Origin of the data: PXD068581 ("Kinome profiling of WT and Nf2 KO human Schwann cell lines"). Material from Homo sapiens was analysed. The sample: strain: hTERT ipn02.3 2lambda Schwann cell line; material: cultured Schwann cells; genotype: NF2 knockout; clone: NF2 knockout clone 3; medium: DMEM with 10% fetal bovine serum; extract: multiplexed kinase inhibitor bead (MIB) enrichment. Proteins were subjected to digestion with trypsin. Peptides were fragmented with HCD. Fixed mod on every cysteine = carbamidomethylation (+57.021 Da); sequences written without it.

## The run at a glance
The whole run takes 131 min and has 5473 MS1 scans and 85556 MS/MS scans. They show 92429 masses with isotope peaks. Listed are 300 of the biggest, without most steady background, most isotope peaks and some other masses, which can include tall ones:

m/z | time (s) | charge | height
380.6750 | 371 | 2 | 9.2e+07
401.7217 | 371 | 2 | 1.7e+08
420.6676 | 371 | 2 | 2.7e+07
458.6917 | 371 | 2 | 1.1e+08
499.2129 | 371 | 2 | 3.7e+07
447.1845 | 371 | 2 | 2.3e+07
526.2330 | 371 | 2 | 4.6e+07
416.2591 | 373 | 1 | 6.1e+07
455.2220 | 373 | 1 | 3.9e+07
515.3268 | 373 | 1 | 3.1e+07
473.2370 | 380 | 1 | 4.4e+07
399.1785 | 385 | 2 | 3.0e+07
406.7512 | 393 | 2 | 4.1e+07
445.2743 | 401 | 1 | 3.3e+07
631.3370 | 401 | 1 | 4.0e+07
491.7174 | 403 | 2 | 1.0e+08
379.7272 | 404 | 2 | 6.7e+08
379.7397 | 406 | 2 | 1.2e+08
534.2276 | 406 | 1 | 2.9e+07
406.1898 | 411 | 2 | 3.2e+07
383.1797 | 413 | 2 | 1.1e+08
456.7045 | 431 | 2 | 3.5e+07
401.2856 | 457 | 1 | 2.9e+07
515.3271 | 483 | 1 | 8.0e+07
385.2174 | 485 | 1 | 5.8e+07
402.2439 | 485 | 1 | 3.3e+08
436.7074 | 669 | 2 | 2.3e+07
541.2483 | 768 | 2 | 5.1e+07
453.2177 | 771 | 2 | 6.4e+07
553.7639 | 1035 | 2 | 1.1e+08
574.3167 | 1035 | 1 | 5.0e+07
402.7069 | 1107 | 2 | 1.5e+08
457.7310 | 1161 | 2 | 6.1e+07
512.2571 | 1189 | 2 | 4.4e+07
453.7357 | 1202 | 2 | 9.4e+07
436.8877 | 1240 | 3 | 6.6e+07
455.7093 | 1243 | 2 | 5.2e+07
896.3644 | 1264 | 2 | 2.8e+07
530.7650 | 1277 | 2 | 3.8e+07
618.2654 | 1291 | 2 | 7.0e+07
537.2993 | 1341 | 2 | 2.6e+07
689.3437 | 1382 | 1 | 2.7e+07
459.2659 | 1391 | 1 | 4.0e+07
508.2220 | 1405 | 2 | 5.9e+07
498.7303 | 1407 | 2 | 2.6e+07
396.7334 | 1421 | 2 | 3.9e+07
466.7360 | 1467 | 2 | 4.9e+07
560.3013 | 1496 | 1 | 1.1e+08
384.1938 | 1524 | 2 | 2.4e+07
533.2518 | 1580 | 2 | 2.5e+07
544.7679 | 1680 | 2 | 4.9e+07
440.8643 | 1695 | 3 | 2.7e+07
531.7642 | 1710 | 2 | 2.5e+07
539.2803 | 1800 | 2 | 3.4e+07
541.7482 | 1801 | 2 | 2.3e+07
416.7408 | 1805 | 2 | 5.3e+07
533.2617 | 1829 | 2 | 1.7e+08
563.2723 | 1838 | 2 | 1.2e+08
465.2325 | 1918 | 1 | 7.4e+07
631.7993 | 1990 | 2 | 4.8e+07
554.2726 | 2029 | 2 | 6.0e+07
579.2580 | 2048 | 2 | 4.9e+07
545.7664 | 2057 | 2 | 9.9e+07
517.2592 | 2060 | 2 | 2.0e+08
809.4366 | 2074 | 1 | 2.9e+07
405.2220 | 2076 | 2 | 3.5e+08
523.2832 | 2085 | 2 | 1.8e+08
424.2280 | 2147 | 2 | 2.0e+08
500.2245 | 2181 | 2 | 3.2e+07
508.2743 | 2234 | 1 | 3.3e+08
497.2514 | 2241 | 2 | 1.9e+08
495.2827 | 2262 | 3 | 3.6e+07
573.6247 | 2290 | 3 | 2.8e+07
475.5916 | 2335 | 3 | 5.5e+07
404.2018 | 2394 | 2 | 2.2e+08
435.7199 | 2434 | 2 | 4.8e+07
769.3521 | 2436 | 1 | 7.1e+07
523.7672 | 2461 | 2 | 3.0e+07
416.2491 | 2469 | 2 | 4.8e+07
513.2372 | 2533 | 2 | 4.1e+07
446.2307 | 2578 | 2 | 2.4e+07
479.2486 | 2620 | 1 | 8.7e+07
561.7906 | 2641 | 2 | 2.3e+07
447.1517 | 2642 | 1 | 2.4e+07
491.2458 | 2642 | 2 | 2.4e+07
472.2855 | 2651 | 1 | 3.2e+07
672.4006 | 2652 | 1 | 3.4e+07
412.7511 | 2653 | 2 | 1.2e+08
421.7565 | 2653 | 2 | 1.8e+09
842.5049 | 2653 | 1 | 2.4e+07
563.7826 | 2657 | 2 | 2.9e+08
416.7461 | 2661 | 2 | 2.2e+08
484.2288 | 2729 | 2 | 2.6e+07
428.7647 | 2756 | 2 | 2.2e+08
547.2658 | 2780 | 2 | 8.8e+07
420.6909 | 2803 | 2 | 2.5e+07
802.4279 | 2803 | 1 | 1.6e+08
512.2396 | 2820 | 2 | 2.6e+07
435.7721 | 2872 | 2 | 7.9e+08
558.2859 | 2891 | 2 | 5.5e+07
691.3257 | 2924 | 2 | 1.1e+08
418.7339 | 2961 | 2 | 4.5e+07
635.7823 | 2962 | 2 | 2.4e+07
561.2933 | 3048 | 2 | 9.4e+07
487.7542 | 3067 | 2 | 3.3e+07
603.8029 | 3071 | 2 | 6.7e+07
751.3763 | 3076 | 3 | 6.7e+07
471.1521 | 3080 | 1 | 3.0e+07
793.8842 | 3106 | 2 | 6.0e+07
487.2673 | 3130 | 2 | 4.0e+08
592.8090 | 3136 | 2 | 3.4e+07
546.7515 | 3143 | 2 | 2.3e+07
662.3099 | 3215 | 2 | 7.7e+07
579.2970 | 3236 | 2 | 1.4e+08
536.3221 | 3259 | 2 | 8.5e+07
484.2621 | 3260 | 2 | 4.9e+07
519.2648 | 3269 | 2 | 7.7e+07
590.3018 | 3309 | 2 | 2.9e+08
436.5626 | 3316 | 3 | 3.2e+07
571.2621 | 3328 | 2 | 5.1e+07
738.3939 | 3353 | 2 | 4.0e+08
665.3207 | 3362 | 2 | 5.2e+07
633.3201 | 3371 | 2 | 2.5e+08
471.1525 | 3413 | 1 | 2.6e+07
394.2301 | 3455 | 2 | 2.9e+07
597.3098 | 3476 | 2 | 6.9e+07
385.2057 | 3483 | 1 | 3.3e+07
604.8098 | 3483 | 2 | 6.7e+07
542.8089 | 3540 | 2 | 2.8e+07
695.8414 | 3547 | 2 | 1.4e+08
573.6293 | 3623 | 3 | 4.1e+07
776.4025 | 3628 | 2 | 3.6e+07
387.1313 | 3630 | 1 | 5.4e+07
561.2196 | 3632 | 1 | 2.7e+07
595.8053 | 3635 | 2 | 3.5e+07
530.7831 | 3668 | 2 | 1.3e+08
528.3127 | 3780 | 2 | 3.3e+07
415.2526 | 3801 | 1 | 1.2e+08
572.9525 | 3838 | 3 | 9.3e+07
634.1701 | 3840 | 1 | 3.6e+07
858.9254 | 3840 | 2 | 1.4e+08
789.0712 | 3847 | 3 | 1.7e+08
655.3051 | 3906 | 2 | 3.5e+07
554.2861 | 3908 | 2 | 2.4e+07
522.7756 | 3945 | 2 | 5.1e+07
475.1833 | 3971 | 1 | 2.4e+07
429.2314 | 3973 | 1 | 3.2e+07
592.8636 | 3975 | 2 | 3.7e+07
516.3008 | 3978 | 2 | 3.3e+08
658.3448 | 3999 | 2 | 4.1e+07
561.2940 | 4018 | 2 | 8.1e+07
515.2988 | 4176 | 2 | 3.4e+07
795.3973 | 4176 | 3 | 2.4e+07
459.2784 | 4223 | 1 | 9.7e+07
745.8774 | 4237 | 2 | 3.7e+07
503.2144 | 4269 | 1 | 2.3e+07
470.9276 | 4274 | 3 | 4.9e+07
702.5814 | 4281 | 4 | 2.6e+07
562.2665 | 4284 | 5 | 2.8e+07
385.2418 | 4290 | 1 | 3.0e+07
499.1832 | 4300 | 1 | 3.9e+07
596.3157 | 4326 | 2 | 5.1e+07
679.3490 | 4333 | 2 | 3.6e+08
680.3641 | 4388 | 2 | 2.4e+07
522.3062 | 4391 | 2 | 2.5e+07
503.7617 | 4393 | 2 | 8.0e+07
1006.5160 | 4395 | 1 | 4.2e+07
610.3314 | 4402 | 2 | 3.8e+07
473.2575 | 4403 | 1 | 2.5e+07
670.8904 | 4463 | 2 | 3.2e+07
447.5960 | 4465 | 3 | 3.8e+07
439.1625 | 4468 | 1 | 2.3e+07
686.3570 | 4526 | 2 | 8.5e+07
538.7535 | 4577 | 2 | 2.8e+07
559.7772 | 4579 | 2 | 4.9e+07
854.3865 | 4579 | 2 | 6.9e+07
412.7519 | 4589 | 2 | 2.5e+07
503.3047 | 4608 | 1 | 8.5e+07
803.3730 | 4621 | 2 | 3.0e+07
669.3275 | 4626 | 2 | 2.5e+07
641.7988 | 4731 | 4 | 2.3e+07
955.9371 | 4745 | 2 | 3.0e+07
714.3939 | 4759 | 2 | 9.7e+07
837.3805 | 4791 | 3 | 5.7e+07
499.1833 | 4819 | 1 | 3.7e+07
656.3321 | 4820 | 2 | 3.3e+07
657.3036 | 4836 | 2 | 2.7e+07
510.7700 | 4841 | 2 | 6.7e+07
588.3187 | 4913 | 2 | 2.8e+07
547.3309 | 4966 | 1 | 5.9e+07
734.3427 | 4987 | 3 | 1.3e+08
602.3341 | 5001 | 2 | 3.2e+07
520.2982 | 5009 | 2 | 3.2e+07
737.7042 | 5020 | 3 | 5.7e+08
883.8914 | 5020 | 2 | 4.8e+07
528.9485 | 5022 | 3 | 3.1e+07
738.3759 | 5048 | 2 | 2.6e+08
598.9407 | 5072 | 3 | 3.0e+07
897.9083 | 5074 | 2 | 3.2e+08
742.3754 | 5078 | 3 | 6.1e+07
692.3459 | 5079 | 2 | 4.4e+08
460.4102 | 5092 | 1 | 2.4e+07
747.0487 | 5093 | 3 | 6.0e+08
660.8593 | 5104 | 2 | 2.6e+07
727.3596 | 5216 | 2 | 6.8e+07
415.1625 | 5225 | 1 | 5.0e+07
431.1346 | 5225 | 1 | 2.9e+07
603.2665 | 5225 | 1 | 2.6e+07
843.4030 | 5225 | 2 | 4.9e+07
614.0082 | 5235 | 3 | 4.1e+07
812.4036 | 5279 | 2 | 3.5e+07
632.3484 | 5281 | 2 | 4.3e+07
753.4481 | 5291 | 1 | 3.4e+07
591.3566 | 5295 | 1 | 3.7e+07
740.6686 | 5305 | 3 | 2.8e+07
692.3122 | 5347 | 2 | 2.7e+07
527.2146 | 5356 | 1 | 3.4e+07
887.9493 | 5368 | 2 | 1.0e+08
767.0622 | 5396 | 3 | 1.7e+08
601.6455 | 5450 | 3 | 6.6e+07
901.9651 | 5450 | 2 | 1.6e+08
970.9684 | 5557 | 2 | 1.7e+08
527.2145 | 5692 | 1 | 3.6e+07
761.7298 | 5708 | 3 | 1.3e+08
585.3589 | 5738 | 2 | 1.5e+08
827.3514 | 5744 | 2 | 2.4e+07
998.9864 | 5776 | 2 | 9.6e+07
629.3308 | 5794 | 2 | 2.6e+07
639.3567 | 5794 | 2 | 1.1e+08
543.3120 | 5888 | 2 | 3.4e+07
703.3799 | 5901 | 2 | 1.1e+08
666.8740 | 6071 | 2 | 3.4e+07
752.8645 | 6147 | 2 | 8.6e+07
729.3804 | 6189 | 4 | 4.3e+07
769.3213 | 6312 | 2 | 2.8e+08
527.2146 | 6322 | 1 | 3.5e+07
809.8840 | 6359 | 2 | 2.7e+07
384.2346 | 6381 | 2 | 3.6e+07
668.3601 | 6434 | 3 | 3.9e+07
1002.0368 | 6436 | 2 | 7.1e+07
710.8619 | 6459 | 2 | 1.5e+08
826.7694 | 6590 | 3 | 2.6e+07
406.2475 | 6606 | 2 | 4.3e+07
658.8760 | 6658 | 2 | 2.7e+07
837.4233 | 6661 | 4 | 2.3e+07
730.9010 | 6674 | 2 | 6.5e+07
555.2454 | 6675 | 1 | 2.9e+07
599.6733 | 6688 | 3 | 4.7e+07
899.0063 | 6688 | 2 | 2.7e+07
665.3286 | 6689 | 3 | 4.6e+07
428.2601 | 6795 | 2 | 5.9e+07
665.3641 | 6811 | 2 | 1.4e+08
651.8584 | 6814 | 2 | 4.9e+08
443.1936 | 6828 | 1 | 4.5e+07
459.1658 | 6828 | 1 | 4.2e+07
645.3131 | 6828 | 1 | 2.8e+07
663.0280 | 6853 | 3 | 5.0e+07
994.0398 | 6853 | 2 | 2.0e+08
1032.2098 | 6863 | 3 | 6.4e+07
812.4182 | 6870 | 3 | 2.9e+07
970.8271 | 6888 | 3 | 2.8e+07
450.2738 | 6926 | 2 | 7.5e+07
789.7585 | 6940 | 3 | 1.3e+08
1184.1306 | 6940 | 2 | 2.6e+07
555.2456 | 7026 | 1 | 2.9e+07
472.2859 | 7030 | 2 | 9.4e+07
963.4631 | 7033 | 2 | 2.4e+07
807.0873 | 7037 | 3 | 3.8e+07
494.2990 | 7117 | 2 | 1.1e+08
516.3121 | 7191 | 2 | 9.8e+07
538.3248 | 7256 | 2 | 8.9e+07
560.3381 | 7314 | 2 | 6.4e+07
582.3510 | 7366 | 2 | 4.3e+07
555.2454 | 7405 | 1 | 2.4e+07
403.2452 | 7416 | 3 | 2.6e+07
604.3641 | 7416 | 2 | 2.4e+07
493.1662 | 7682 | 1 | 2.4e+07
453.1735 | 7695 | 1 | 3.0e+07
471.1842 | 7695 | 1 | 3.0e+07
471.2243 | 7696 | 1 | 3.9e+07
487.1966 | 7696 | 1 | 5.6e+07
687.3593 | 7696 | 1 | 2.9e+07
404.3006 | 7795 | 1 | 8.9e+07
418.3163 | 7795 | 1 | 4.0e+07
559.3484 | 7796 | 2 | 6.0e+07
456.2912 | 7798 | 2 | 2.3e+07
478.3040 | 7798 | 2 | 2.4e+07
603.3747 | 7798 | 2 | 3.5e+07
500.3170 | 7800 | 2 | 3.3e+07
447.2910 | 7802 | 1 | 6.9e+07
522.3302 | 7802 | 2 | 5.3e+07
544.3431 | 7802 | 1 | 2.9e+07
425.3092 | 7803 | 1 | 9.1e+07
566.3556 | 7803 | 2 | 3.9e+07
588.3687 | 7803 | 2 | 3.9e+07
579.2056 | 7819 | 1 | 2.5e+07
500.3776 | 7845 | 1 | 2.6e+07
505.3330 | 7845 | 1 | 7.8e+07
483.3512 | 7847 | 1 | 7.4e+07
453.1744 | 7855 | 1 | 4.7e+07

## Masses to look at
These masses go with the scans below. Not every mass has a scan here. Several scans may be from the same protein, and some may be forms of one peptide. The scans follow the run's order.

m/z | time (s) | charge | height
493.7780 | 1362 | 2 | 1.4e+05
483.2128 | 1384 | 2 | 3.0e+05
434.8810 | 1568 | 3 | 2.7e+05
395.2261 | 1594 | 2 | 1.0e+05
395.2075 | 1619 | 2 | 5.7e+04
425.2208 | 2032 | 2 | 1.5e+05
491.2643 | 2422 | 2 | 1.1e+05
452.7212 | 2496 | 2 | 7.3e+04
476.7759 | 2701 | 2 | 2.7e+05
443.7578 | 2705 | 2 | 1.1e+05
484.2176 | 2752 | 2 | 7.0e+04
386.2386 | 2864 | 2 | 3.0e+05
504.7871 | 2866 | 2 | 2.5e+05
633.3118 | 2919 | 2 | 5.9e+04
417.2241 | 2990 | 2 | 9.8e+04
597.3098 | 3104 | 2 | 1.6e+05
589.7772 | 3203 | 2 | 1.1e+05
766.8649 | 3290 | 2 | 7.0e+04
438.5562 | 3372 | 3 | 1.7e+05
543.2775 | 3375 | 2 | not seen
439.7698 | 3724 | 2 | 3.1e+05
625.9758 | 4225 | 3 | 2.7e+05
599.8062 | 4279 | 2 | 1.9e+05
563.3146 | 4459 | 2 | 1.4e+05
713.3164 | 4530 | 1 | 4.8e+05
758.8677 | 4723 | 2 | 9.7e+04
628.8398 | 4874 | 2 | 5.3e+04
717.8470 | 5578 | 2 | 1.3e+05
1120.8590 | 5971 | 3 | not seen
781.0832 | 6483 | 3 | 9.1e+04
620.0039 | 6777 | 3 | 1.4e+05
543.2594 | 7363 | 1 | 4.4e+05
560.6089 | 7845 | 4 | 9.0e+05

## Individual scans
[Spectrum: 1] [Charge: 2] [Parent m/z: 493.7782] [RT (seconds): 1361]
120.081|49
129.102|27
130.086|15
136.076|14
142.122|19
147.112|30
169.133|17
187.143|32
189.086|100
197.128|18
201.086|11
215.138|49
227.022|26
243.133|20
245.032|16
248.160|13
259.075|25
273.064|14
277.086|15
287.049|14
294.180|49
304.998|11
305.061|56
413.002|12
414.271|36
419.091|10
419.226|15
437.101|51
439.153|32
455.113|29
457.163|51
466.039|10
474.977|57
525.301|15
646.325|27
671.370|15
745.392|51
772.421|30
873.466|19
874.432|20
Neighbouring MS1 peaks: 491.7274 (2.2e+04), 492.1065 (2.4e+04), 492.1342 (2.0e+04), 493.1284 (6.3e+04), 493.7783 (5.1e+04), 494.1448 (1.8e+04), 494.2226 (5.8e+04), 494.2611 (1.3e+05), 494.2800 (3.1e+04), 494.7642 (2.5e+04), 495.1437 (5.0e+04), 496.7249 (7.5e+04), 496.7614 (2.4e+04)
Rank 1: LTTEQPVAK, 99%
From: Mitogen-activated protein kinase kinase kinase 5 (MAP3K5, Q99683)
Fragment assignments: 129.102: y1-18; 130.086: y1-17; 147.112: y1; 187.143: a2; 197.128: b2-18; 215.138: b2; 414.271: y4; 525.301: y5-17; 671.370: y6; 772.421: y7; 873.466: y8

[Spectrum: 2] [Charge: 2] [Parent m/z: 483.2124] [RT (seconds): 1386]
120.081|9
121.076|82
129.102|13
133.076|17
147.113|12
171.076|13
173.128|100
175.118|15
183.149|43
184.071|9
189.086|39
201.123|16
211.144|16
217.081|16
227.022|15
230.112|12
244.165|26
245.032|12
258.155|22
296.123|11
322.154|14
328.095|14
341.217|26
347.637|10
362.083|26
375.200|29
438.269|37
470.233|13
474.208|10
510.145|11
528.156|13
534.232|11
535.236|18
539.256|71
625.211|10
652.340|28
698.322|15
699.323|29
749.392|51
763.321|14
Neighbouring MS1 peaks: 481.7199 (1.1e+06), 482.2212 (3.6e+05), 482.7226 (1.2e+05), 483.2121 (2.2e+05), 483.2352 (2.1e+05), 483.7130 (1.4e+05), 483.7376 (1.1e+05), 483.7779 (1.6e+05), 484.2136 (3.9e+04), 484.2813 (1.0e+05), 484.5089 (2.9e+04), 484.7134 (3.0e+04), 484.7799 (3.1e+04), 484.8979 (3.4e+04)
Rank 1: unassigned

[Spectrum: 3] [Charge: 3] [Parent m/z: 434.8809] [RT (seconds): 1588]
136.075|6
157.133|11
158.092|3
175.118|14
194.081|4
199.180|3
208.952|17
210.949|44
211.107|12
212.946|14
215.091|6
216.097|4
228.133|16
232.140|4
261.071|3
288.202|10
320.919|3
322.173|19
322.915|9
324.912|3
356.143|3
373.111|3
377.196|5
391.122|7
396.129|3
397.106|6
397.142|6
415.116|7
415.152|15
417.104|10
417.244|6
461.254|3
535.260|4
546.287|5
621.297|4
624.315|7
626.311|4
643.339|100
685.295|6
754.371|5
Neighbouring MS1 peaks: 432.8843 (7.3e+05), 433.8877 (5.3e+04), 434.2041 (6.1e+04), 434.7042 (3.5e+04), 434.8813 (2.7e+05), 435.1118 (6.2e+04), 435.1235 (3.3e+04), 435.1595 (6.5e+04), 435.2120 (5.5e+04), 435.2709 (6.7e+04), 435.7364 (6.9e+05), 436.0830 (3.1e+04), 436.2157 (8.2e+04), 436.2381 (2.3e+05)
Rank 1: not identified

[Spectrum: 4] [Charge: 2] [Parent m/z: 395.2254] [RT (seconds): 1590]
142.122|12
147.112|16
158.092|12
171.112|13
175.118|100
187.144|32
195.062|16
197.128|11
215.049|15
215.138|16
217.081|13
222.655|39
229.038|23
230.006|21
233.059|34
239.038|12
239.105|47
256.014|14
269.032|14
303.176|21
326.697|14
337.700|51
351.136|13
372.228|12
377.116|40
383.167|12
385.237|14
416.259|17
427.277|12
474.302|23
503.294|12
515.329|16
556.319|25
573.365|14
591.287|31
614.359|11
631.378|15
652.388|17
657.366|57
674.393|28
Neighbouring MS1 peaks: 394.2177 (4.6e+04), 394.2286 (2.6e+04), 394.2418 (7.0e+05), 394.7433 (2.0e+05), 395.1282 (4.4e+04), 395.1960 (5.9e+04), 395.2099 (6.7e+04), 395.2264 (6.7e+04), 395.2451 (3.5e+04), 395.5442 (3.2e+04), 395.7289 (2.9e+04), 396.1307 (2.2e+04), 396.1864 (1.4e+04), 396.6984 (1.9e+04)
Rank 1: TDVTVVR, 85%
From: Mitogen-activated protein kinase kinase kinase 5 (MAP3K5, Q99683)
Fragment assignments: 158.092: y1-17; 175.118: y1; 217.081: b2; 474.302: y4; 573.365: y5

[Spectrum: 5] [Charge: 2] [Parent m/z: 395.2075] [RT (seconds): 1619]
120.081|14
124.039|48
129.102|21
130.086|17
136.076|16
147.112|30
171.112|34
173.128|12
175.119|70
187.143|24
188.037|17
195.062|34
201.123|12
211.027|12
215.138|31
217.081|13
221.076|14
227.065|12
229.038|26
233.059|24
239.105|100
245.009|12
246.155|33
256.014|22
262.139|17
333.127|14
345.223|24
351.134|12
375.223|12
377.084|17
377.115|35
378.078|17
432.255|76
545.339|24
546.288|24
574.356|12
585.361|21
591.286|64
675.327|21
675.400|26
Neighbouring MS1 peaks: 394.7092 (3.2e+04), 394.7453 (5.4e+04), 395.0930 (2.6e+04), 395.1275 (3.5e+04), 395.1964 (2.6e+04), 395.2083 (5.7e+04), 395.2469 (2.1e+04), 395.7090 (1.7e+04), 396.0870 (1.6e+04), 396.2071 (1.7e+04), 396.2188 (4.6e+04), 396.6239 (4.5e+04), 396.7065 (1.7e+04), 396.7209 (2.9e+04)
Rank 1: EDLSVAR, 99%
From: Exportin-6 (XPO6, Q96QU8)
Fragment assignments: 175.119: y1; 217.081: a2; 227.065: b2-18; 246.155: y2; 345.223: y3; 432.255: y4; 545.339: y5

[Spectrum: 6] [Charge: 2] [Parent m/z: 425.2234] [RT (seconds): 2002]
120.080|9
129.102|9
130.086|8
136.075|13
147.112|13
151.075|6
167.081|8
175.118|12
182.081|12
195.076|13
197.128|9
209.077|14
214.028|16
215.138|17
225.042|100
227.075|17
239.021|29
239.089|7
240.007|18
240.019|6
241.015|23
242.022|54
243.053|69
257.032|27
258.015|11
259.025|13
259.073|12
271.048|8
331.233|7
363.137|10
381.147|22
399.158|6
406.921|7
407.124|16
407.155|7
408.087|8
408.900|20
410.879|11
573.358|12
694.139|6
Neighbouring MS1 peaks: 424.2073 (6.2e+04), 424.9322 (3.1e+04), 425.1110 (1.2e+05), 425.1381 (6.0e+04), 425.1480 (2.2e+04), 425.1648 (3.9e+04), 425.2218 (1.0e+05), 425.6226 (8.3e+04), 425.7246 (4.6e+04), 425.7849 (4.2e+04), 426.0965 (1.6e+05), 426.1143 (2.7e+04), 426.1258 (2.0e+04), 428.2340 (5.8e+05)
Rank 1: EM(ox)LEALK, 75%; alternatively EM(ox)IEALK, 15%
These differ only by I and L, which have the same mass.
From: Conserved oligomeric Golgi complex subunit 6 (COG6, Q9Y2V7) (or a close relative)
Fragment assignments (best match): 129.102: y1-18; 130.086: y1-17; 147.112: y1; 259.073: b2-18; 331.233: y3; 573.358: y5

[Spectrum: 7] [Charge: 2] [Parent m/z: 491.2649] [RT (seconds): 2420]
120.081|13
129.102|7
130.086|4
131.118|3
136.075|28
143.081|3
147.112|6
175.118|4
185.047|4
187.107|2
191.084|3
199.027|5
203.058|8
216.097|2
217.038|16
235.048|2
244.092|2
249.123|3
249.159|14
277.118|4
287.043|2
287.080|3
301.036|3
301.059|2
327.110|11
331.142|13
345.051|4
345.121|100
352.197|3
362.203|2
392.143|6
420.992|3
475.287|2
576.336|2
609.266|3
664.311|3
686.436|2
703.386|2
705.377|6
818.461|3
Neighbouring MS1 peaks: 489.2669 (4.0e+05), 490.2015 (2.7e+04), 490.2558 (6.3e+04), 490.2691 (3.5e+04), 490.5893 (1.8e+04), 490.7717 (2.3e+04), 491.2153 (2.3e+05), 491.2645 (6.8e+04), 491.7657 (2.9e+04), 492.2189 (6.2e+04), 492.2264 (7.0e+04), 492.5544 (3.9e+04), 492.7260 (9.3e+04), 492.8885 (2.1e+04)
Rank 1: YLETLNTK, 95%
From: Exportin-6 (XPO6, Q96QU8)
Fragment assignments: 129.102: y1-18; 130.086: y1-17; 136.075: Y immonium; 147.112: y1; 249.159: a2; 362.203: y3; 475.287: y4; 576.336: y5; 705.377: y6; 818.461: y7

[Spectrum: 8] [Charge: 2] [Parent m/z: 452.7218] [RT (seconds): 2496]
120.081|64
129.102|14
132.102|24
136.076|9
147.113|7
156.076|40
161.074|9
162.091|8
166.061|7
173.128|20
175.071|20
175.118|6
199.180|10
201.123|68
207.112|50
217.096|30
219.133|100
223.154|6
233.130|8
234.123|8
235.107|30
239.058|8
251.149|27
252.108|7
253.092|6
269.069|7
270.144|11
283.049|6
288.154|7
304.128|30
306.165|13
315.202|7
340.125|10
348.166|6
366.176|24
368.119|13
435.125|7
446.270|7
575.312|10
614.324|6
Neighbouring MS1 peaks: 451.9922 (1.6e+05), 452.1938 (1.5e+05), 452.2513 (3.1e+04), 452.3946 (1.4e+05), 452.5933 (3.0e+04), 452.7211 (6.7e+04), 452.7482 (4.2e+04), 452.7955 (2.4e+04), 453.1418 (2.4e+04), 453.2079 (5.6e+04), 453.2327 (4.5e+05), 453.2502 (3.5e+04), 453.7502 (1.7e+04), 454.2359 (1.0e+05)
Rank 1: (ac)-ASEEASLR, 90%
From: Exportin-6 (XPO6, Q96QU8)
Fragment assignments: 175.118: y1; 446.270: y4; 575.312: y5

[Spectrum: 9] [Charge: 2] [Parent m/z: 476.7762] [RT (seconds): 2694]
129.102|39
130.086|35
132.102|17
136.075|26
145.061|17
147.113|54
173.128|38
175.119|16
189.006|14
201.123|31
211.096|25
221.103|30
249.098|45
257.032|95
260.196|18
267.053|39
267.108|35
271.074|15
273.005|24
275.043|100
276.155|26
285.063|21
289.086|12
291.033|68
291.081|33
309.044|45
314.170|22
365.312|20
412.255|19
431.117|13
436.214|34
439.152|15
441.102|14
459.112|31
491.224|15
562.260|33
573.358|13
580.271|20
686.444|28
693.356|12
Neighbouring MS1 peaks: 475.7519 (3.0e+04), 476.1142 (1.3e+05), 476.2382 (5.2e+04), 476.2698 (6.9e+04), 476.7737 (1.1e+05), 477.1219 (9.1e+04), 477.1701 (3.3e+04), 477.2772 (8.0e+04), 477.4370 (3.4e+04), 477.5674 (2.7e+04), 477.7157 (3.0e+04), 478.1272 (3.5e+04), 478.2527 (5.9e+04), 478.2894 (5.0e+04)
Rank 1: EHLEALLK, 99%
From: Conserved oligomeric Golgi complex subunit 6 (COG6, Q9Y2V7)
Fragment assignments: 129.102: y1-18; 130.086: y1-17; 147.113: y1; 249.098: b2-18; 260.196: y2; 267.108: b2; 314.170: int(LEA); 412.255: y7^2; 491.224: b4-18; 562.260: b5-18; 573.358: y5; 580.271: b5; 686.444: y6; 693.356: b6

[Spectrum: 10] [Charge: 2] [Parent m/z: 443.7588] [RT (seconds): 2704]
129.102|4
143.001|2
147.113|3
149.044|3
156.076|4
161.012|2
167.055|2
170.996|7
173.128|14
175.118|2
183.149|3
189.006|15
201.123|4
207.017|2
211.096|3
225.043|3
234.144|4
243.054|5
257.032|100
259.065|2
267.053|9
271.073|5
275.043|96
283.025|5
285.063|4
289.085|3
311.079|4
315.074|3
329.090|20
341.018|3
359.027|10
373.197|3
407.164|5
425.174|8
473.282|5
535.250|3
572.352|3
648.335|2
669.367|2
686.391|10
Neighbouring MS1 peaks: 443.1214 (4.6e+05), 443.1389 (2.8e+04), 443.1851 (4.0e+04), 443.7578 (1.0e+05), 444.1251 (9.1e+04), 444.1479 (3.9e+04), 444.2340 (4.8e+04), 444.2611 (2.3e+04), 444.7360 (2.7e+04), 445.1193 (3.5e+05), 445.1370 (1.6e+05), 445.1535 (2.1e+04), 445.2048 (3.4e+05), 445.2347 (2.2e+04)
Rank 1: SLNVQLGR, 90%
From: Mitogen-activated protein kinase kinase kinase 5 (MAP3K5, Q99683)
Fragment assignments: 173.128: a2; 175.118: y1; 201.123: b2; 473.282: y4; 572.352: y5; 669.367: y6-17; 686.391: y6

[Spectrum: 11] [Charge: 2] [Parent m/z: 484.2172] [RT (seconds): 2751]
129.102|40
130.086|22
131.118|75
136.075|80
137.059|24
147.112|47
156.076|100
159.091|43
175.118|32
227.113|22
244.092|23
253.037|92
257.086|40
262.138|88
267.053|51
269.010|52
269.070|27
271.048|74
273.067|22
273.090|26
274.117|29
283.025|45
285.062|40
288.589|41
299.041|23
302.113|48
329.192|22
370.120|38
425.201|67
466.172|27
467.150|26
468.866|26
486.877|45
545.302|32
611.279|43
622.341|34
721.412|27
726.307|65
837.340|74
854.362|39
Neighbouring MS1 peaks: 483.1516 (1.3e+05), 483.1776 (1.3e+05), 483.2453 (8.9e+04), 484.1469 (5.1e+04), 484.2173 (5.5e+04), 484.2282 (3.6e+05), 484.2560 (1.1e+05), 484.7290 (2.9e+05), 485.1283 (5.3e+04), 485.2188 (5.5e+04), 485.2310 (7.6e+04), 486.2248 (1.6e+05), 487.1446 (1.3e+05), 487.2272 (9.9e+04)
Rank 1: IQDYDADK, 90%
From: Copine-3 (CPNE3, O75131)
Fragment assignments: 129.102: y1-18; 130.086: y1-17; 136.075: Y immonium; 147.112: y1; 262.138: y2; 611.279: y5; 726.307: y6; 837.340: y7-17; 854.362: y7

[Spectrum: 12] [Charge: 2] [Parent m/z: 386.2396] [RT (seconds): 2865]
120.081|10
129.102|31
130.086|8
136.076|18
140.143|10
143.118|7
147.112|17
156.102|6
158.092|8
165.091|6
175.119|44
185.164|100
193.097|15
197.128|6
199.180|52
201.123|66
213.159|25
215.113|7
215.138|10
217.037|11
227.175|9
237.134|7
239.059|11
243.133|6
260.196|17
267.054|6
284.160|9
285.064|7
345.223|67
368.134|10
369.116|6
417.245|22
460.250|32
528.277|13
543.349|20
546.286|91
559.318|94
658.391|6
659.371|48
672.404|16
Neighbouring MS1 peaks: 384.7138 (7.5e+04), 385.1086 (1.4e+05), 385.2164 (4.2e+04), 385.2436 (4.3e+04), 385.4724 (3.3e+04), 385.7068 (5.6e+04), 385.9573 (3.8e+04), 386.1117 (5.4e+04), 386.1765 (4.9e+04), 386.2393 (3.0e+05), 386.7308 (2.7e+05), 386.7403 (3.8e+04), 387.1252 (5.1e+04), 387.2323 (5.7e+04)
Rank 1: VIVDIGR, 90%
From: Exportin-6 (XPO6, Q96QU8)
Fragment assignments: 158.092: y1-17; 175.119: y1; 185.164: a2; 213.159: b2; 215.113: y2-17; 345.223: y3; 460.250: y4; 559.318: y5; 672.404: y6

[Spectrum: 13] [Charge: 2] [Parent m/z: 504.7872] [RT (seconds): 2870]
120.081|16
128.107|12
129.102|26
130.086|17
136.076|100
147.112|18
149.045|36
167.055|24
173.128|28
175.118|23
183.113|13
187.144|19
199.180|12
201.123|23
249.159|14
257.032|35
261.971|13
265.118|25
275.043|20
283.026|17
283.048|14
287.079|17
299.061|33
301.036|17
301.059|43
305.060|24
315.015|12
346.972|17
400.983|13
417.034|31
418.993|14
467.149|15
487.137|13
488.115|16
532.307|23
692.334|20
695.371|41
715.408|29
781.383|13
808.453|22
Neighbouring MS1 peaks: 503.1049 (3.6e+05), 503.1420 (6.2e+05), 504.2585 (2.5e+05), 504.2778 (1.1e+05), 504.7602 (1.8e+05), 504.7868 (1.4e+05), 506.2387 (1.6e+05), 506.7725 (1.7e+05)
Rank 1: VTLYGSQIK, 99%
From: Exportin-6 (XPO6, Q96QU8)
Fragment assignments: 129.102: y1-18; 130.086: y1-17; 136.076: Y immonium; 147.112: y1; 173.128: a2; 183.113: b2-18; 201.123: b2; 532.307: y5; 695.371: y6; 808.453: y7

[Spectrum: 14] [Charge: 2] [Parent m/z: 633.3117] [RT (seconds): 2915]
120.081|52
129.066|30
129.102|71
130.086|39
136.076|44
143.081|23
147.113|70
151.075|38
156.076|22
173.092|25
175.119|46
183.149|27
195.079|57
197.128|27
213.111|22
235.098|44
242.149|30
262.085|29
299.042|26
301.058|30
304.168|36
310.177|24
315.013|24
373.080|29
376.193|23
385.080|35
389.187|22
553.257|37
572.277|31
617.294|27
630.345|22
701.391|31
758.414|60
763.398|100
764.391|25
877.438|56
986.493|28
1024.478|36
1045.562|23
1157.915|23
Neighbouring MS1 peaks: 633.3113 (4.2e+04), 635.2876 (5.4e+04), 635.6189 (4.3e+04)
Rank 1: AAVM(ox)NPINEYK, 99%
From: Conserved oligomeric Golgi complex subunit 6 (COG6, Q9Y2V7)
Fragment assignments: 129.102: y1-18; 130.086: y1-17; 136.076: Y immonium; 143.081: b2; 147.113: y1; 242.149: b3; 310.177: y2; 389.187: b4; 553.257: y4; 617.294: int(PINEY); 763.398: y6; 877.438: y7; 1024.478: y8

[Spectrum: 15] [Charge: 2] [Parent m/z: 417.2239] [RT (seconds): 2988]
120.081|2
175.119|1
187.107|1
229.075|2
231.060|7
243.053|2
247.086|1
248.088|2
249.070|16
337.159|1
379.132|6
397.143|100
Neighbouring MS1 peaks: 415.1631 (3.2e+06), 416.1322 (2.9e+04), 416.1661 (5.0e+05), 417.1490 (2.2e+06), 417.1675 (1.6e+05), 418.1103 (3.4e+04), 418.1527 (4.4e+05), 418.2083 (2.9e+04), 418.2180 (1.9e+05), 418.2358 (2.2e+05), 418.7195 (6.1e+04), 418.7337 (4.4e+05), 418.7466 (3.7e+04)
Rank 1: EMLEALK, 50%; alternatively EMIEALK, 10%
These differ only by I and L, which have the same mass.
From: Conserved oligomeric Golgi complex subunit 6 (COG6, Q9Y2V7) (or a close relative), if the peptide is right
Fragment assignments (best match): no assignments

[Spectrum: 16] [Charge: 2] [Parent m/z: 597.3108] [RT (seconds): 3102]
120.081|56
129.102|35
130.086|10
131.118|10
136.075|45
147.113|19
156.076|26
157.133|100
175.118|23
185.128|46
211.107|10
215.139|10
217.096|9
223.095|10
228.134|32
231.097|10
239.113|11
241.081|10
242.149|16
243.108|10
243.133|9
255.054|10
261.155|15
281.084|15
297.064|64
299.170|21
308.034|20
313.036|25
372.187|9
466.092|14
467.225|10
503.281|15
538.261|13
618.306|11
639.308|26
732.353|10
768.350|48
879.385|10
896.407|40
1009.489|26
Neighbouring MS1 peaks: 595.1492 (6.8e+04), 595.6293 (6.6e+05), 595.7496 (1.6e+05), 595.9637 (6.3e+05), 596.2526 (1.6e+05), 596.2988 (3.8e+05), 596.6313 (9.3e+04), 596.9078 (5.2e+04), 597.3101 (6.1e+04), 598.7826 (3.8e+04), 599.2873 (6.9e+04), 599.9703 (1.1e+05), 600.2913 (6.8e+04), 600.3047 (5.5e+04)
Rank 1: ALLQETAYER, 99%
From: Conserved oligomeric Golgi complex subunit 6 (COG6, Q9Y2V7)
Fragment assignments: 136.075: Y immonium; 157.133: a2; 175.118: y1; 185.128: b2; 231.097: int(ET); 242.149: int(LQ); 467.225: y3; 538.261: y4; 639.308: y5; 768.350: y6; 879.385: y7-17; 896.407: y7; 1009.489: y8

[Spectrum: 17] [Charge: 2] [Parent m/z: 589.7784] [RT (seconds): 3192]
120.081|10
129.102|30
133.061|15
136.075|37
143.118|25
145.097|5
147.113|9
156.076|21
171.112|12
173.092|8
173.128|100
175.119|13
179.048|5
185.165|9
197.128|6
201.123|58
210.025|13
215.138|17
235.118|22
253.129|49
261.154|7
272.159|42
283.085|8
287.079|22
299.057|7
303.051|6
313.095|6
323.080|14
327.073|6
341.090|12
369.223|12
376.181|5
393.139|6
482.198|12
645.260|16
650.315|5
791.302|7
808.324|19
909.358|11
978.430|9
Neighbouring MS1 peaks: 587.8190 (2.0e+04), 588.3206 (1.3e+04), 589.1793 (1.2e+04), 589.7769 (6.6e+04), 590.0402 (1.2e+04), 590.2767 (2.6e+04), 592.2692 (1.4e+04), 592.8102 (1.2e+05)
Rank 1: SIAVYYDNPH, 99%
From: Testis-expressed protein 264 (TEX264, Q9Y6I9)
Fragment assignments: 136.075: Y immonium; 143.118: int(AV-28); 156.076: y1; 171.112: int(AV); 173.128: a2; 201.123: b2; 235.118: y2-18; 253.129: y2; 272.159: b3; 393.139: int(YDN); 482.198: y4; 645.260: y5; 791.302: y6-17; 808.324: y6; 978.430: y8

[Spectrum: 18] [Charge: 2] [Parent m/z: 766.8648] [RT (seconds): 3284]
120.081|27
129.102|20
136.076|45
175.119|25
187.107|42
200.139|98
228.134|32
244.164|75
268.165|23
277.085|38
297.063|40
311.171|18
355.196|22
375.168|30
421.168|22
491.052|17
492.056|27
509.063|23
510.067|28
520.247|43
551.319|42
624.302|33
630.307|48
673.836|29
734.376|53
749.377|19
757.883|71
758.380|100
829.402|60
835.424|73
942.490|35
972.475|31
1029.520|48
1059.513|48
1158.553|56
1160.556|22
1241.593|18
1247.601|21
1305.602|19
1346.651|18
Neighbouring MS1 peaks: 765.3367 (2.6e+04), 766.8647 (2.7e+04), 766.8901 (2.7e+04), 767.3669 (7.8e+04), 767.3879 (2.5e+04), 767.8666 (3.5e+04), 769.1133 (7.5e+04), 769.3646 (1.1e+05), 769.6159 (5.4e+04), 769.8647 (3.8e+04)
Rank 1: NLM(ox)ESLAQGAEEPK, 99%
From: Mitogen-activated protein kinase kinase kinase 5 (MAP3K5, Q99683)
Fragment assignments: 129.102: y1-18; 200.139: a2; 228.134: b2; 244.164: y2; 277.085: int(M(ox)E); 311.171: b3-64; 355.196: y3-18; 375.168: b3; 630.307: y6; 829.402: y8; 942.490: y9; 1029.520: y10; 1158.553: y11; 1241.593: y12-64; 1305.602: y12

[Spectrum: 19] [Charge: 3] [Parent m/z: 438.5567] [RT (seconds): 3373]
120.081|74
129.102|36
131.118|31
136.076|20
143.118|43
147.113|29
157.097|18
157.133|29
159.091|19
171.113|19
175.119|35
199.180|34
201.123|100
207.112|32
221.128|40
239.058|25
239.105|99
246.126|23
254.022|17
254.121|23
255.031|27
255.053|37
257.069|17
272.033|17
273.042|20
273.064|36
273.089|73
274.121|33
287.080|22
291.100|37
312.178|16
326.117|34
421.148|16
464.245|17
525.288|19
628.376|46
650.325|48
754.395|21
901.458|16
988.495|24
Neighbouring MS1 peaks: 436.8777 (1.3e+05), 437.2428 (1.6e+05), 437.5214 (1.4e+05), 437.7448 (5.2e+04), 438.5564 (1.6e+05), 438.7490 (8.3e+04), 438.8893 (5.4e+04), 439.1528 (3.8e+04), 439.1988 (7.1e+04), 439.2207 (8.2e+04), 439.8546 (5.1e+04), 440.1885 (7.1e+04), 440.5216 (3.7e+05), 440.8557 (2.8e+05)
Rank 1: DLPSFTQNVHR, 99%
From: Exportin-6 (XPO6, Q96QU8)
Fragment assignments: 120.081: F immonium; 175.119: y1; 201.123: a2; 312.178: y2; 525.288: y4; 754.395: y6; 901.458: y7; 988.495: y8

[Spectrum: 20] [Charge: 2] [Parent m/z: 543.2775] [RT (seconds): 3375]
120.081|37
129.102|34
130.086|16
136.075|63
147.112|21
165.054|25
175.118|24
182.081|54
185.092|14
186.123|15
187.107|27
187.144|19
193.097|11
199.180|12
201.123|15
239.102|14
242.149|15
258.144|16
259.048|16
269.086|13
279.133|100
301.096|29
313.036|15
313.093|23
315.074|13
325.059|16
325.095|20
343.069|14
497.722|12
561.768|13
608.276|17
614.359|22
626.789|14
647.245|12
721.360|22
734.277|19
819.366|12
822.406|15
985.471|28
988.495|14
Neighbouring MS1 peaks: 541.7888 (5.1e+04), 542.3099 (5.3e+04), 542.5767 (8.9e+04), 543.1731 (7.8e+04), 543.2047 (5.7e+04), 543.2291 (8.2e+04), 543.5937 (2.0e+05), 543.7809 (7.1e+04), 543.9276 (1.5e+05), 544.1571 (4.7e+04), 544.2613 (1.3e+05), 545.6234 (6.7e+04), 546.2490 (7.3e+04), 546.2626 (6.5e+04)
Rank 1: PSFTQNVHR, 45%
From: Exportin-6 (XPO6, Q96QU8), if the peptide is right
Fragment assignments: 120.081: F immonium; 175.118: y1; 185.092: b2; 988.495: y8

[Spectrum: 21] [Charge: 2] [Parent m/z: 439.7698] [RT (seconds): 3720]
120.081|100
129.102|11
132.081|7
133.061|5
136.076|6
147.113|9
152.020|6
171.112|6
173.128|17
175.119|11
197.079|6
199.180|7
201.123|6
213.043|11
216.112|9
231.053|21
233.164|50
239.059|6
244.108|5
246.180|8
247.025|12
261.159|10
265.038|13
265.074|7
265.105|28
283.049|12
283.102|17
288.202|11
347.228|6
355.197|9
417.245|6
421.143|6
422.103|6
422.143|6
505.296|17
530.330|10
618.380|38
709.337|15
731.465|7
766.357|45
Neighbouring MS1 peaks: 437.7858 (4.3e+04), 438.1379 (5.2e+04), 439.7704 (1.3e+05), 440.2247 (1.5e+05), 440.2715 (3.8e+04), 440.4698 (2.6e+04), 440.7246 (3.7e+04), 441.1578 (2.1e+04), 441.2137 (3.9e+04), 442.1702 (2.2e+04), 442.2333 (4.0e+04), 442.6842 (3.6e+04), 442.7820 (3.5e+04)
Rank 1: FLLSATVK, 99%
From: Conserved oligomeric Golgi complex subunit 6 (COG6, Q9Y2V7)
Fragment assignments: 120.081: F immonium; 129.102: y1-18; 147.113: y1; 201.123: y4-17^2; 233.164: a2; 246.180: y2; 261.159: b2; 347.228: y3; 505.296: y5; 618.380: y6; 731.465: y7

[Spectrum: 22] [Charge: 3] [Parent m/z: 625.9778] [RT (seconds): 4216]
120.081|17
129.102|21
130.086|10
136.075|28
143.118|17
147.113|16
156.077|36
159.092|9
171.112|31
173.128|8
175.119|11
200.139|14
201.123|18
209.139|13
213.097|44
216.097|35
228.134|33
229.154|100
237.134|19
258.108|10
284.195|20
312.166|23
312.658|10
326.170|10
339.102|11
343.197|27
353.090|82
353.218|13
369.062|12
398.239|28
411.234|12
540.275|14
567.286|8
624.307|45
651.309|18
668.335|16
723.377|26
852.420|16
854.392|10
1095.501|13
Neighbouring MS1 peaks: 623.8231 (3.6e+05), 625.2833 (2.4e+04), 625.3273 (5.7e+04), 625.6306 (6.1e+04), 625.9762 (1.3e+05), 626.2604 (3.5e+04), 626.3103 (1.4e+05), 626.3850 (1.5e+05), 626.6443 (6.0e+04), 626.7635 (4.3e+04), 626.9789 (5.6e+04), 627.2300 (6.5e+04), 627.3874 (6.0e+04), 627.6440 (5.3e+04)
Rank 1: HVTTQGVEENIQEVVGH, 99%
From: Conserved oligomeric Golgi complex subunit 6 (COG6, Q9Y2V7)
Fragment assignments: 156.077: y1; 209.139: a2; 213.097: y2; 237.134: b2; 312.166: y3; 312.658: b6^2; 411.234: y4; 540.275: y5; 567.286: b5; 624.307: b6; 651.309: y6-17; 668.335: y6; 723.377: b7; 852.420: b8; 1095.501: b10

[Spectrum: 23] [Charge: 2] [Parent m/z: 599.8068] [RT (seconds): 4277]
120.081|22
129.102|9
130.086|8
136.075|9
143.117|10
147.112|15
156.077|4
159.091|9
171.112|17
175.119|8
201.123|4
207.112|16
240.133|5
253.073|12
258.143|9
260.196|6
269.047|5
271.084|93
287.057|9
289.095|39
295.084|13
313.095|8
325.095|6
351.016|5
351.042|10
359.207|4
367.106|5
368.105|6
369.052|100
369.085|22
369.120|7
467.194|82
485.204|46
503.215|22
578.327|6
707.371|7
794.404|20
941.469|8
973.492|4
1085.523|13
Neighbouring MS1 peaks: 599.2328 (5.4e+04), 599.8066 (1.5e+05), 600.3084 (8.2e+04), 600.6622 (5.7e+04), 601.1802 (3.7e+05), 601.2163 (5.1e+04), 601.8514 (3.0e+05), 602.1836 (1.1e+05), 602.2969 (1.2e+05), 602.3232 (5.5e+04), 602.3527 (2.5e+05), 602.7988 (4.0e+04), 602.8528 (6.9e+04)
Rank 1: LGSFSENGFIK, 99%
From: Mitogen-activated protein kinase kinase kinase 5 (MAP3K5, Q99683)
Fragment assignments: 120.081: F immonium; 129.102: y1-18; 130.086: y1-17; 143.117: a2; 147.112: y1; 171.112: b2; 240.133: b3-18; 258.143: b3; 260.196: y2; 578.327: y5; 707.371: y6; 794.404: y7; 941.469: y8; 1085.523: y10

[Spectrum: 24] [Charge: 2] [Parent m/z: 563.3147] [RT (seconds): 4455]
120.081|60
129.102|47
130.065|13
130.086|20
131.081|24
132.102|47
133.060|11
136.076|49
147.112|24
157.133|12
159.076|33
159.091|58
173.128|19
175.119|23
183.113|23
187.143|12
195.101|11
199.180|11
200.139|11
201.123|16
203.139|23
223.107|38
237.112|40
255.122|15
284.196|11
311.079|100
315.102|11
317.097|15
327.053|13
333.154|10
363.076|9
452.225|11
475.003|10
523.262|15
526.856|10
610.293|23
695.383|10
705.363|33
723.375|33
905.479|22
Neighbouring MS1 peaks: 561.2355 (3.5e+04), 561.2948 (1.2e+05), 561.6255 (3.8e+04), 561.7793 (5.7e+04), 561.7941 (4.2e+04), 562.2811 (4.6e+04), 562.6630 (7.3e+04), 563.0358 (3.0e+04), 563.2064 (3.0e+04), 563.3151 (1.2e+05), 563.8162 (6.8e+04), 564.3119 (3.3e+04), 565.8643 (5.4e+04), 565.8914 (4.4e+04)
Rank 1: SINHASLISAL, 99%
From: Exportin-6 (XPO6, Q96QU8)
Fragment assignments: 132.102: y1; 173.128: a2; 183.113: b2-18; 201.123: b2; 203.139: y2; 452.225: b4; 523.262: b5; 610.293: b6; 695.383: a7; 705.363: b7-18; 723.375: b7; 905.479: b9-18

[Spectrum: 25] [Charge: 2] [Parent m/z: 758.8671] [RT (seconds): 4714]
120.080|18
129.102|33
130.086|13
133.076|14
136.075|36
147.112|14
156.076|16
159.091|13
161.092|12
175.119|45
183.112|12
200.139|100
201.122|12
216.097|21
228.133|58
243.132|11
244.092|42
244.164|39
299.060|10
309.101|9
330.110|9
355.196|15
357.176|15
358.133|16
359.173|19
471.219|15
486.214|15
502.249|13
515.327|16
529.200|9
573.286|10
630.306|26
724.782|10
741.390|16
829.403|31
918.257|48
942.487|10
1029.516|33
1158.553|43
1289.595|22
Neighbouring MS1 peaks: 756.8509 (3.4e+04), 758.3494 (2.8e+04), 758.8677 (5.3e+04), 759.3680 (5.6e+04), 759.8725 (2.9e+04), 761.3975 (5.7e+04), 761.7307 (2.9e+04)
Compared with scan 18, this peptide measures about 16.00 Da lighter. The peaks in common include scan 18's b2, y2, y6, y8, y9, y10 and y11. Shifted by that mass: scan 18's b3 to 359.173, y12 to 1289.595.
Rank 1: NLMESLAQGAEEPK, 99%
From: Mitogen-activated protein kinase kinase kinase 5 (MAP3K5, Q99683)
Fragment assignments: 129.102: y1-18; 130.086: y1-17; 147.112: y1; 183.112: int(SL-18); 200.139: a2; 201.122: int(SL); 228.133: b2; 244.164: y2; 355.196: y3-18; 359.173: b3; 502.249: y4; 573.286: y5; 630.306: y6; 829.403: y8; 942.487: y9; 1029.516: y10; 1158.553: y11; 1289.595: y12

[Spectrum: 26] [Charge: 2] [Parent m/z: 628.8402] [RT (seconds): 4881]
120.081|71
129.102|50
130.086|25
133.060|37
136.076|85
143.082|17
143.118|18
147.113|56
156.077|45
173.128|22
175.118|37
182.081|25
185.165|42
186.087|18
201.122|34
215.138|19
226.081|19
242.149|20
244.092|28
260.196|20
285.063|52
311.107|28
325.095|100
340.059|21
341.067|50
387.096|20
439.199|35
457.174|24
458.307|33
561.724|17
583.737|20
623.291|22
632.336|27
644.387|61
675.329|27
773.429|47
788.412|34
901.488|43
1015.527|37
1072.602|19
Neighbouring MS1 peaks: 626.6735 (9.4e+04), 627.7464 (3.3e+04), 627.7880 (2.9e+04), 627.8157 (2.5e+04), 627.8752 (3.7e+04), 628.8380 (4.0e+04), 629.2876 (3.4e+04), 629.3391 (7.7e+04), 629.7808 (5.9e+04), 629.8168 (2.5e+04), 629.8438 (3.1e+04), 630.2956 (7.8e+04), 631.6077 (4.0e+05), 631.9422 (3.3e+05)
Rank 1: AGLNQEWGLIR, 99%
From: Phosphorylase b kinase regulatory subunit alpha, liver isoform (PHKA2, P46019)
Fragment assignments: 175.118: y1; 242.149: b3; 458.307: y4; 644.387: y5; 773.429: y6; 901.488: y7; 1015.527: y8

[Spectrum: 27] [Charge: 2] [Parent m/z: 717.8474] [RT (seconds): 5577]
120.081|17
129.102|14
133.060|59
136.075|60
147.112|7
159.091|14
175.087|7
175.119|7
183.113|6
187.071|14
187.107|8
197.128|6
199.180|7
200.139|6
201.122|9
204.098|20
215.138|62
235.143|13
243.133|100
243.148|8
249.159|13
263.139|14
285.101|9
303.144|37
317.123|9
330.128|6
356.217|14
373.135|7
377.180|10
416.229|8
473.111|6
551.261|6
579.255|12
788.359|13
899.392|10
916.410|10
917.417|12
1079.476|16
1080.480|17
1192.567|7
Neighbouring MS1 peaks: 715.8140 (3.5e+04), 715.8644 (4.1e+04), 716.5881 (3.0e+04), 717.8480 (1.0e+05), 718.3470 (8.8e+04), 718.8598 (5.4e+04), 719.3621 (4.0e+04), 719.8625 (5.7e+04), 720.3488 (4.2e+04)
Rank 1: LEIYQEDQIHF, 99%
From: Testis-expressed protein 264 (TEX264, Q9Y6I9)
Fragment assignments: 120.081: F immonium; 136.075: Y immonium; 215.138: a2; 243.133: b2; 303.144: y2; 356.217: b3; 373.135: int(QED); 416.229: y3; 788.359: y6; 899.392: y7-17; 916.410: y7; 1079.476: y8; 1080.480: y8 isotope; 1192.567: y9

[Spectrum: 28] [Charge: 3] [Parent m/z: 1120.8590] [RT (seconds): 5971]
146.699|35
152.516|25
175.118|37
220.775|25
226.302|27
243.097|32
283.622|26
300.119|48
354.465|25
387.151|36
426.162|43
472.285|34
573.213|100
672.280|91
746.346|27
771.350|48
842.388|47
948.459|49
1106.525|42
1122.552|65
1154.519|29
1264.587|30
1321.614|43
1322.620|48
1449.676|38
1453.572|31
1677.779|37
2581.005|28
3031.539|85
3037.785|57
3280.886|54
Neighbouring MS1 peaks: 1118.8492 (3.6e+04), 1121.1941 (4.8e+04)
Rank 1: (ac)-AEGSGEVVAVSATGAANGLNNGAGGTSATTCNPLSR, 90%
From: Conserved oligomeric Golgi complex subunit 6 (COG6, Q9Y2V7)
Fragment assignments: 175.118: y1; 243.097: b2; 300.119: b3; 387.151: b4; 426.162: b5-18; 472.285: y4; 573.213: b6; 672.280: b7; 771.350: b8; 842.388: b9; 948.459: y8; 1106.525: y10; 1264.587: y12; 1321.614: y13; 1322.620: y13 isotope; 1449.676: y15; 1677.779: y17

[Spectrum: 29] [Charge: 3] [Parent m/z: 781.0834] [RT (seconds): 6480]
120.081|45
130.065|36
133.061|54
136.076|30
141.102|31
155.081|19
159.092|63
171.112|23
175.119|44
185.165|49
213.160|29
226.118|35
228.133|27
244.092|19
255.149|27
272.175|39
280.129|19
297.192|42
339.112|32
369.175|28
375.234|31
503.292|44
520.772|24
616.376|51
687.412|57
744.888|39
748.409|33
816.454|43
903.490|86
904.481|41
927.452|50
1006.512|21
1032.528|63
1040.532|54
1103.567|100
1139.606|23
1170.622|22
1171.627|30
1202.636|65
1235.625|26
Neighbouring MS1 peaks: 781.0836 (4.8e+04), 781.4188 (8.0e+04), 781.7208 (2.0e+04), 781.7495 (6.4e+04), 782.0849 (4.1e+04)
Rank 1: VINEASQGQLVVAESEALQSLR, 99%
From: Mitogen-activated protein kinase kinase kinase 5 (MAP3K5, Q99683)
Fragment assignments: 171.112: int(VA); 175.119: y1; 185.165: a2; 213.160: b2; 228.133: int(IN); 244.092: int(NE); 375.234: y3; 503.292: y4; 616.376: y5; 687.412: y6; 816.454: y7; 903.490: y8; 927.452: b9; 1032.528: y9; 1040.532: b10; 1103.567: y10; 1139.606: b11; 1202.636: y11

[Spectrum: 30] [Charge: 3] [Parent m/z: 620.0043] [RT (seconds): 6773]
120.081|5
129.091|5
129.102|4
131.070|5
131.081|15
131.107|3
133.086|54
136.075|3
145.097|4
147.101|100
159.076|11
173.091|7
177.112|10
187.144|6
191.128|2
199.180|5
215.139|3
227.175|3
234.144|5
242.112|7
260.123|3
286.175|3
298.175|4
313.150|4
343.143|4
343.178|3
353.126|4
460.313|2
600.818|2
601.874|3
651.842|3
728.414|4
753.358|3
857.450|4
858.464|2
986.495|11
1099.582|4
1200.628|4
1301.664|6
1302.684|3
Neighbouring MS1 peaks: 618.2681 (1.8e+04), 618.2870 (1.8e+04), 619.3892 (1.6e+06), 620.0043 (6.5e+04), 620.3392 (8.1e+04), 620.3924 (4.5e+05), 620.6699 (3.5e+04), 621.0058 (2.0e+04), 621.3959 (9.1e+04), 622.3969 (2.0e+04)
Rank 1: SATALLTTIEEMHLLSK, 99%
From: Conserved oligomeric Golgi complex subunit 6 (COG6, Q9Y2V7)
Fragment assignments: 129.102: y1-18; 131.081: a2; 159.076: b2; 234.144: y2; 242.112: b3-18; 260.123: b3; 286.175: int(TAL); 313.150: b4-18; 460.313: y4; 600.818: y10^2; 728.414: y6; 857.450: y7; 986.495: y8; 1099.582: y9; 1200.628: y10; 1301.664: y11

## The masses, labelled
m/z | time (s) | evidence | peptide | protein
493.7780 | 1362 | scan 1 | LTTEQPVAK | MAP3K5
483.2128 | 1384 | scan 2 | not assigned | -
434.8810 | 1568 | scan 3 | not assigned | -
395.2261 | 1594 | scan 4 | TDVTVVR | MAP3K5
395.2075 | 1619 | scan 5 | EDLSVAR | XPO6
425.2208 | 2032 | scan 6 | EM(ox)LEALK (I or L uncertain) | COG6 (or a close relative)
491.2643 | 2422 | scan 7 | YLETLNTK | XPO6
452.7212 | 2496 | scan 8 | (ac)-ASEEASLR | XPO6
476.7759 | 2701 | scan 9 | EHLEALLK | COG6
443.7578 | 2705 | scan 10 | SLNVQLGR | MAP3K5
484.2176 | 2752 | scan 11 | IQDYDADK | CPNE3
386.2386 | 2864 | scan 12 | VIVDIGR | XPO6
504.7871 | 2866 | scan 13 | VTLYGSQIK | XPO6
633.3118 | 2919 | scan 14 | AAVM(ox)NPINEYK | COG6
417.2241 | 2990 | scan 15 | EMLEALK (only a guess) | COG6 (or a close relative), if the peptide is right
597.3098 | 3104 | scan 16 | ALLQETAYER | COG6
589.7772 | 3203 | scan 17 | SIAVYYDNPH | TEX264
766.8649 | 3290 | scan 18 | NLM(ox)ESLAQGAEEPK | MAP3K5
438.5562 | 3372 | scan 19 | DLPSFTQNVHR | XPO6
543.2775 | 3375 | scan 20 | PSFTQNVHR (only a guess) | XPO6, if the peptide is right
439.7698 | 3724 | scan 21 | FLLSATVK | COG6
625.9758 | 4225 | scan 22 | HVTTQGVEENIQEVVGH | COG6
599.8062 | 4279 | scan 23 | LGSFSENGFIK | MAP3K5
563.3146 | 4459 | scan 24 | SINHASLISAL | XPO6
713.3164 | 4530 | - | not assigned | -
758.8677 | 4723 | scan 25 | NLMESLAQGAEEPK | MAP3K5
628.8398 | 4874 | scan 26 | AGLNQEWGLIR | PHKA2
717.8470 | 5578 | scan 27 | LEIYQEDQIHF | TEX264
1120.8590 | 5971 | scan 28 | (ac)-AEGSGEVVAVSATGAANGLNNGAGGTSATTCNPLSR | COG6
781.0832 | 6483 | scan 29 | VINEASQGQLVVAESEALQSLR | MAP3K5
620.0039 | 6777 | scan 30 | SATALLTTIEEMHLLSK | COG6
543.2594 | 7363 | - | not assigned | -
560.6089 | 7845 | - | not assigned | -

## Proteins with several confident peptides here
- Scans 1, 4, 10, 18, 23, 25 and 29: 6 peptides of Mitogen-activated protein kinase kinase kinase 5 (MAP3K5, Q99683). These scans cover residues 96-117, 527-535, 552-558, 741-751, 1068-1081 and 1240-1247 of its 1374 residues.
- Scans 5, 7, 8, 12, 13, 19 and 24: 7 peptides of Exportin-6 (XPO6, Q96QU8). These scans cover residues 2-9, 113-119, 162-168, 593-601, 748-758, 1002-1009 and 1093-1103 of its 1125 residues. Scan 20 may belong here too.
- Scans 6, 9, 14, 16, 21, 22, 28 and 30: 8 peptides of Conserved oligomeric Golgi complex subunit 6 (COG6, Q9Y2V7). These scans cover residues 2-37, 52-58, 216-225, 324-348, 395-411, 602-609 and 629-639 of its 657 residues. 1 of the peptides could also come from a close relative. Scan 15 may belong here too.
- Scans 17 and 27: 2 peptides of Testis-expressed protein 264 (TEX264, Q9Y6I9). These scans cover residues 76-85 and 170-180 of its 313 residues.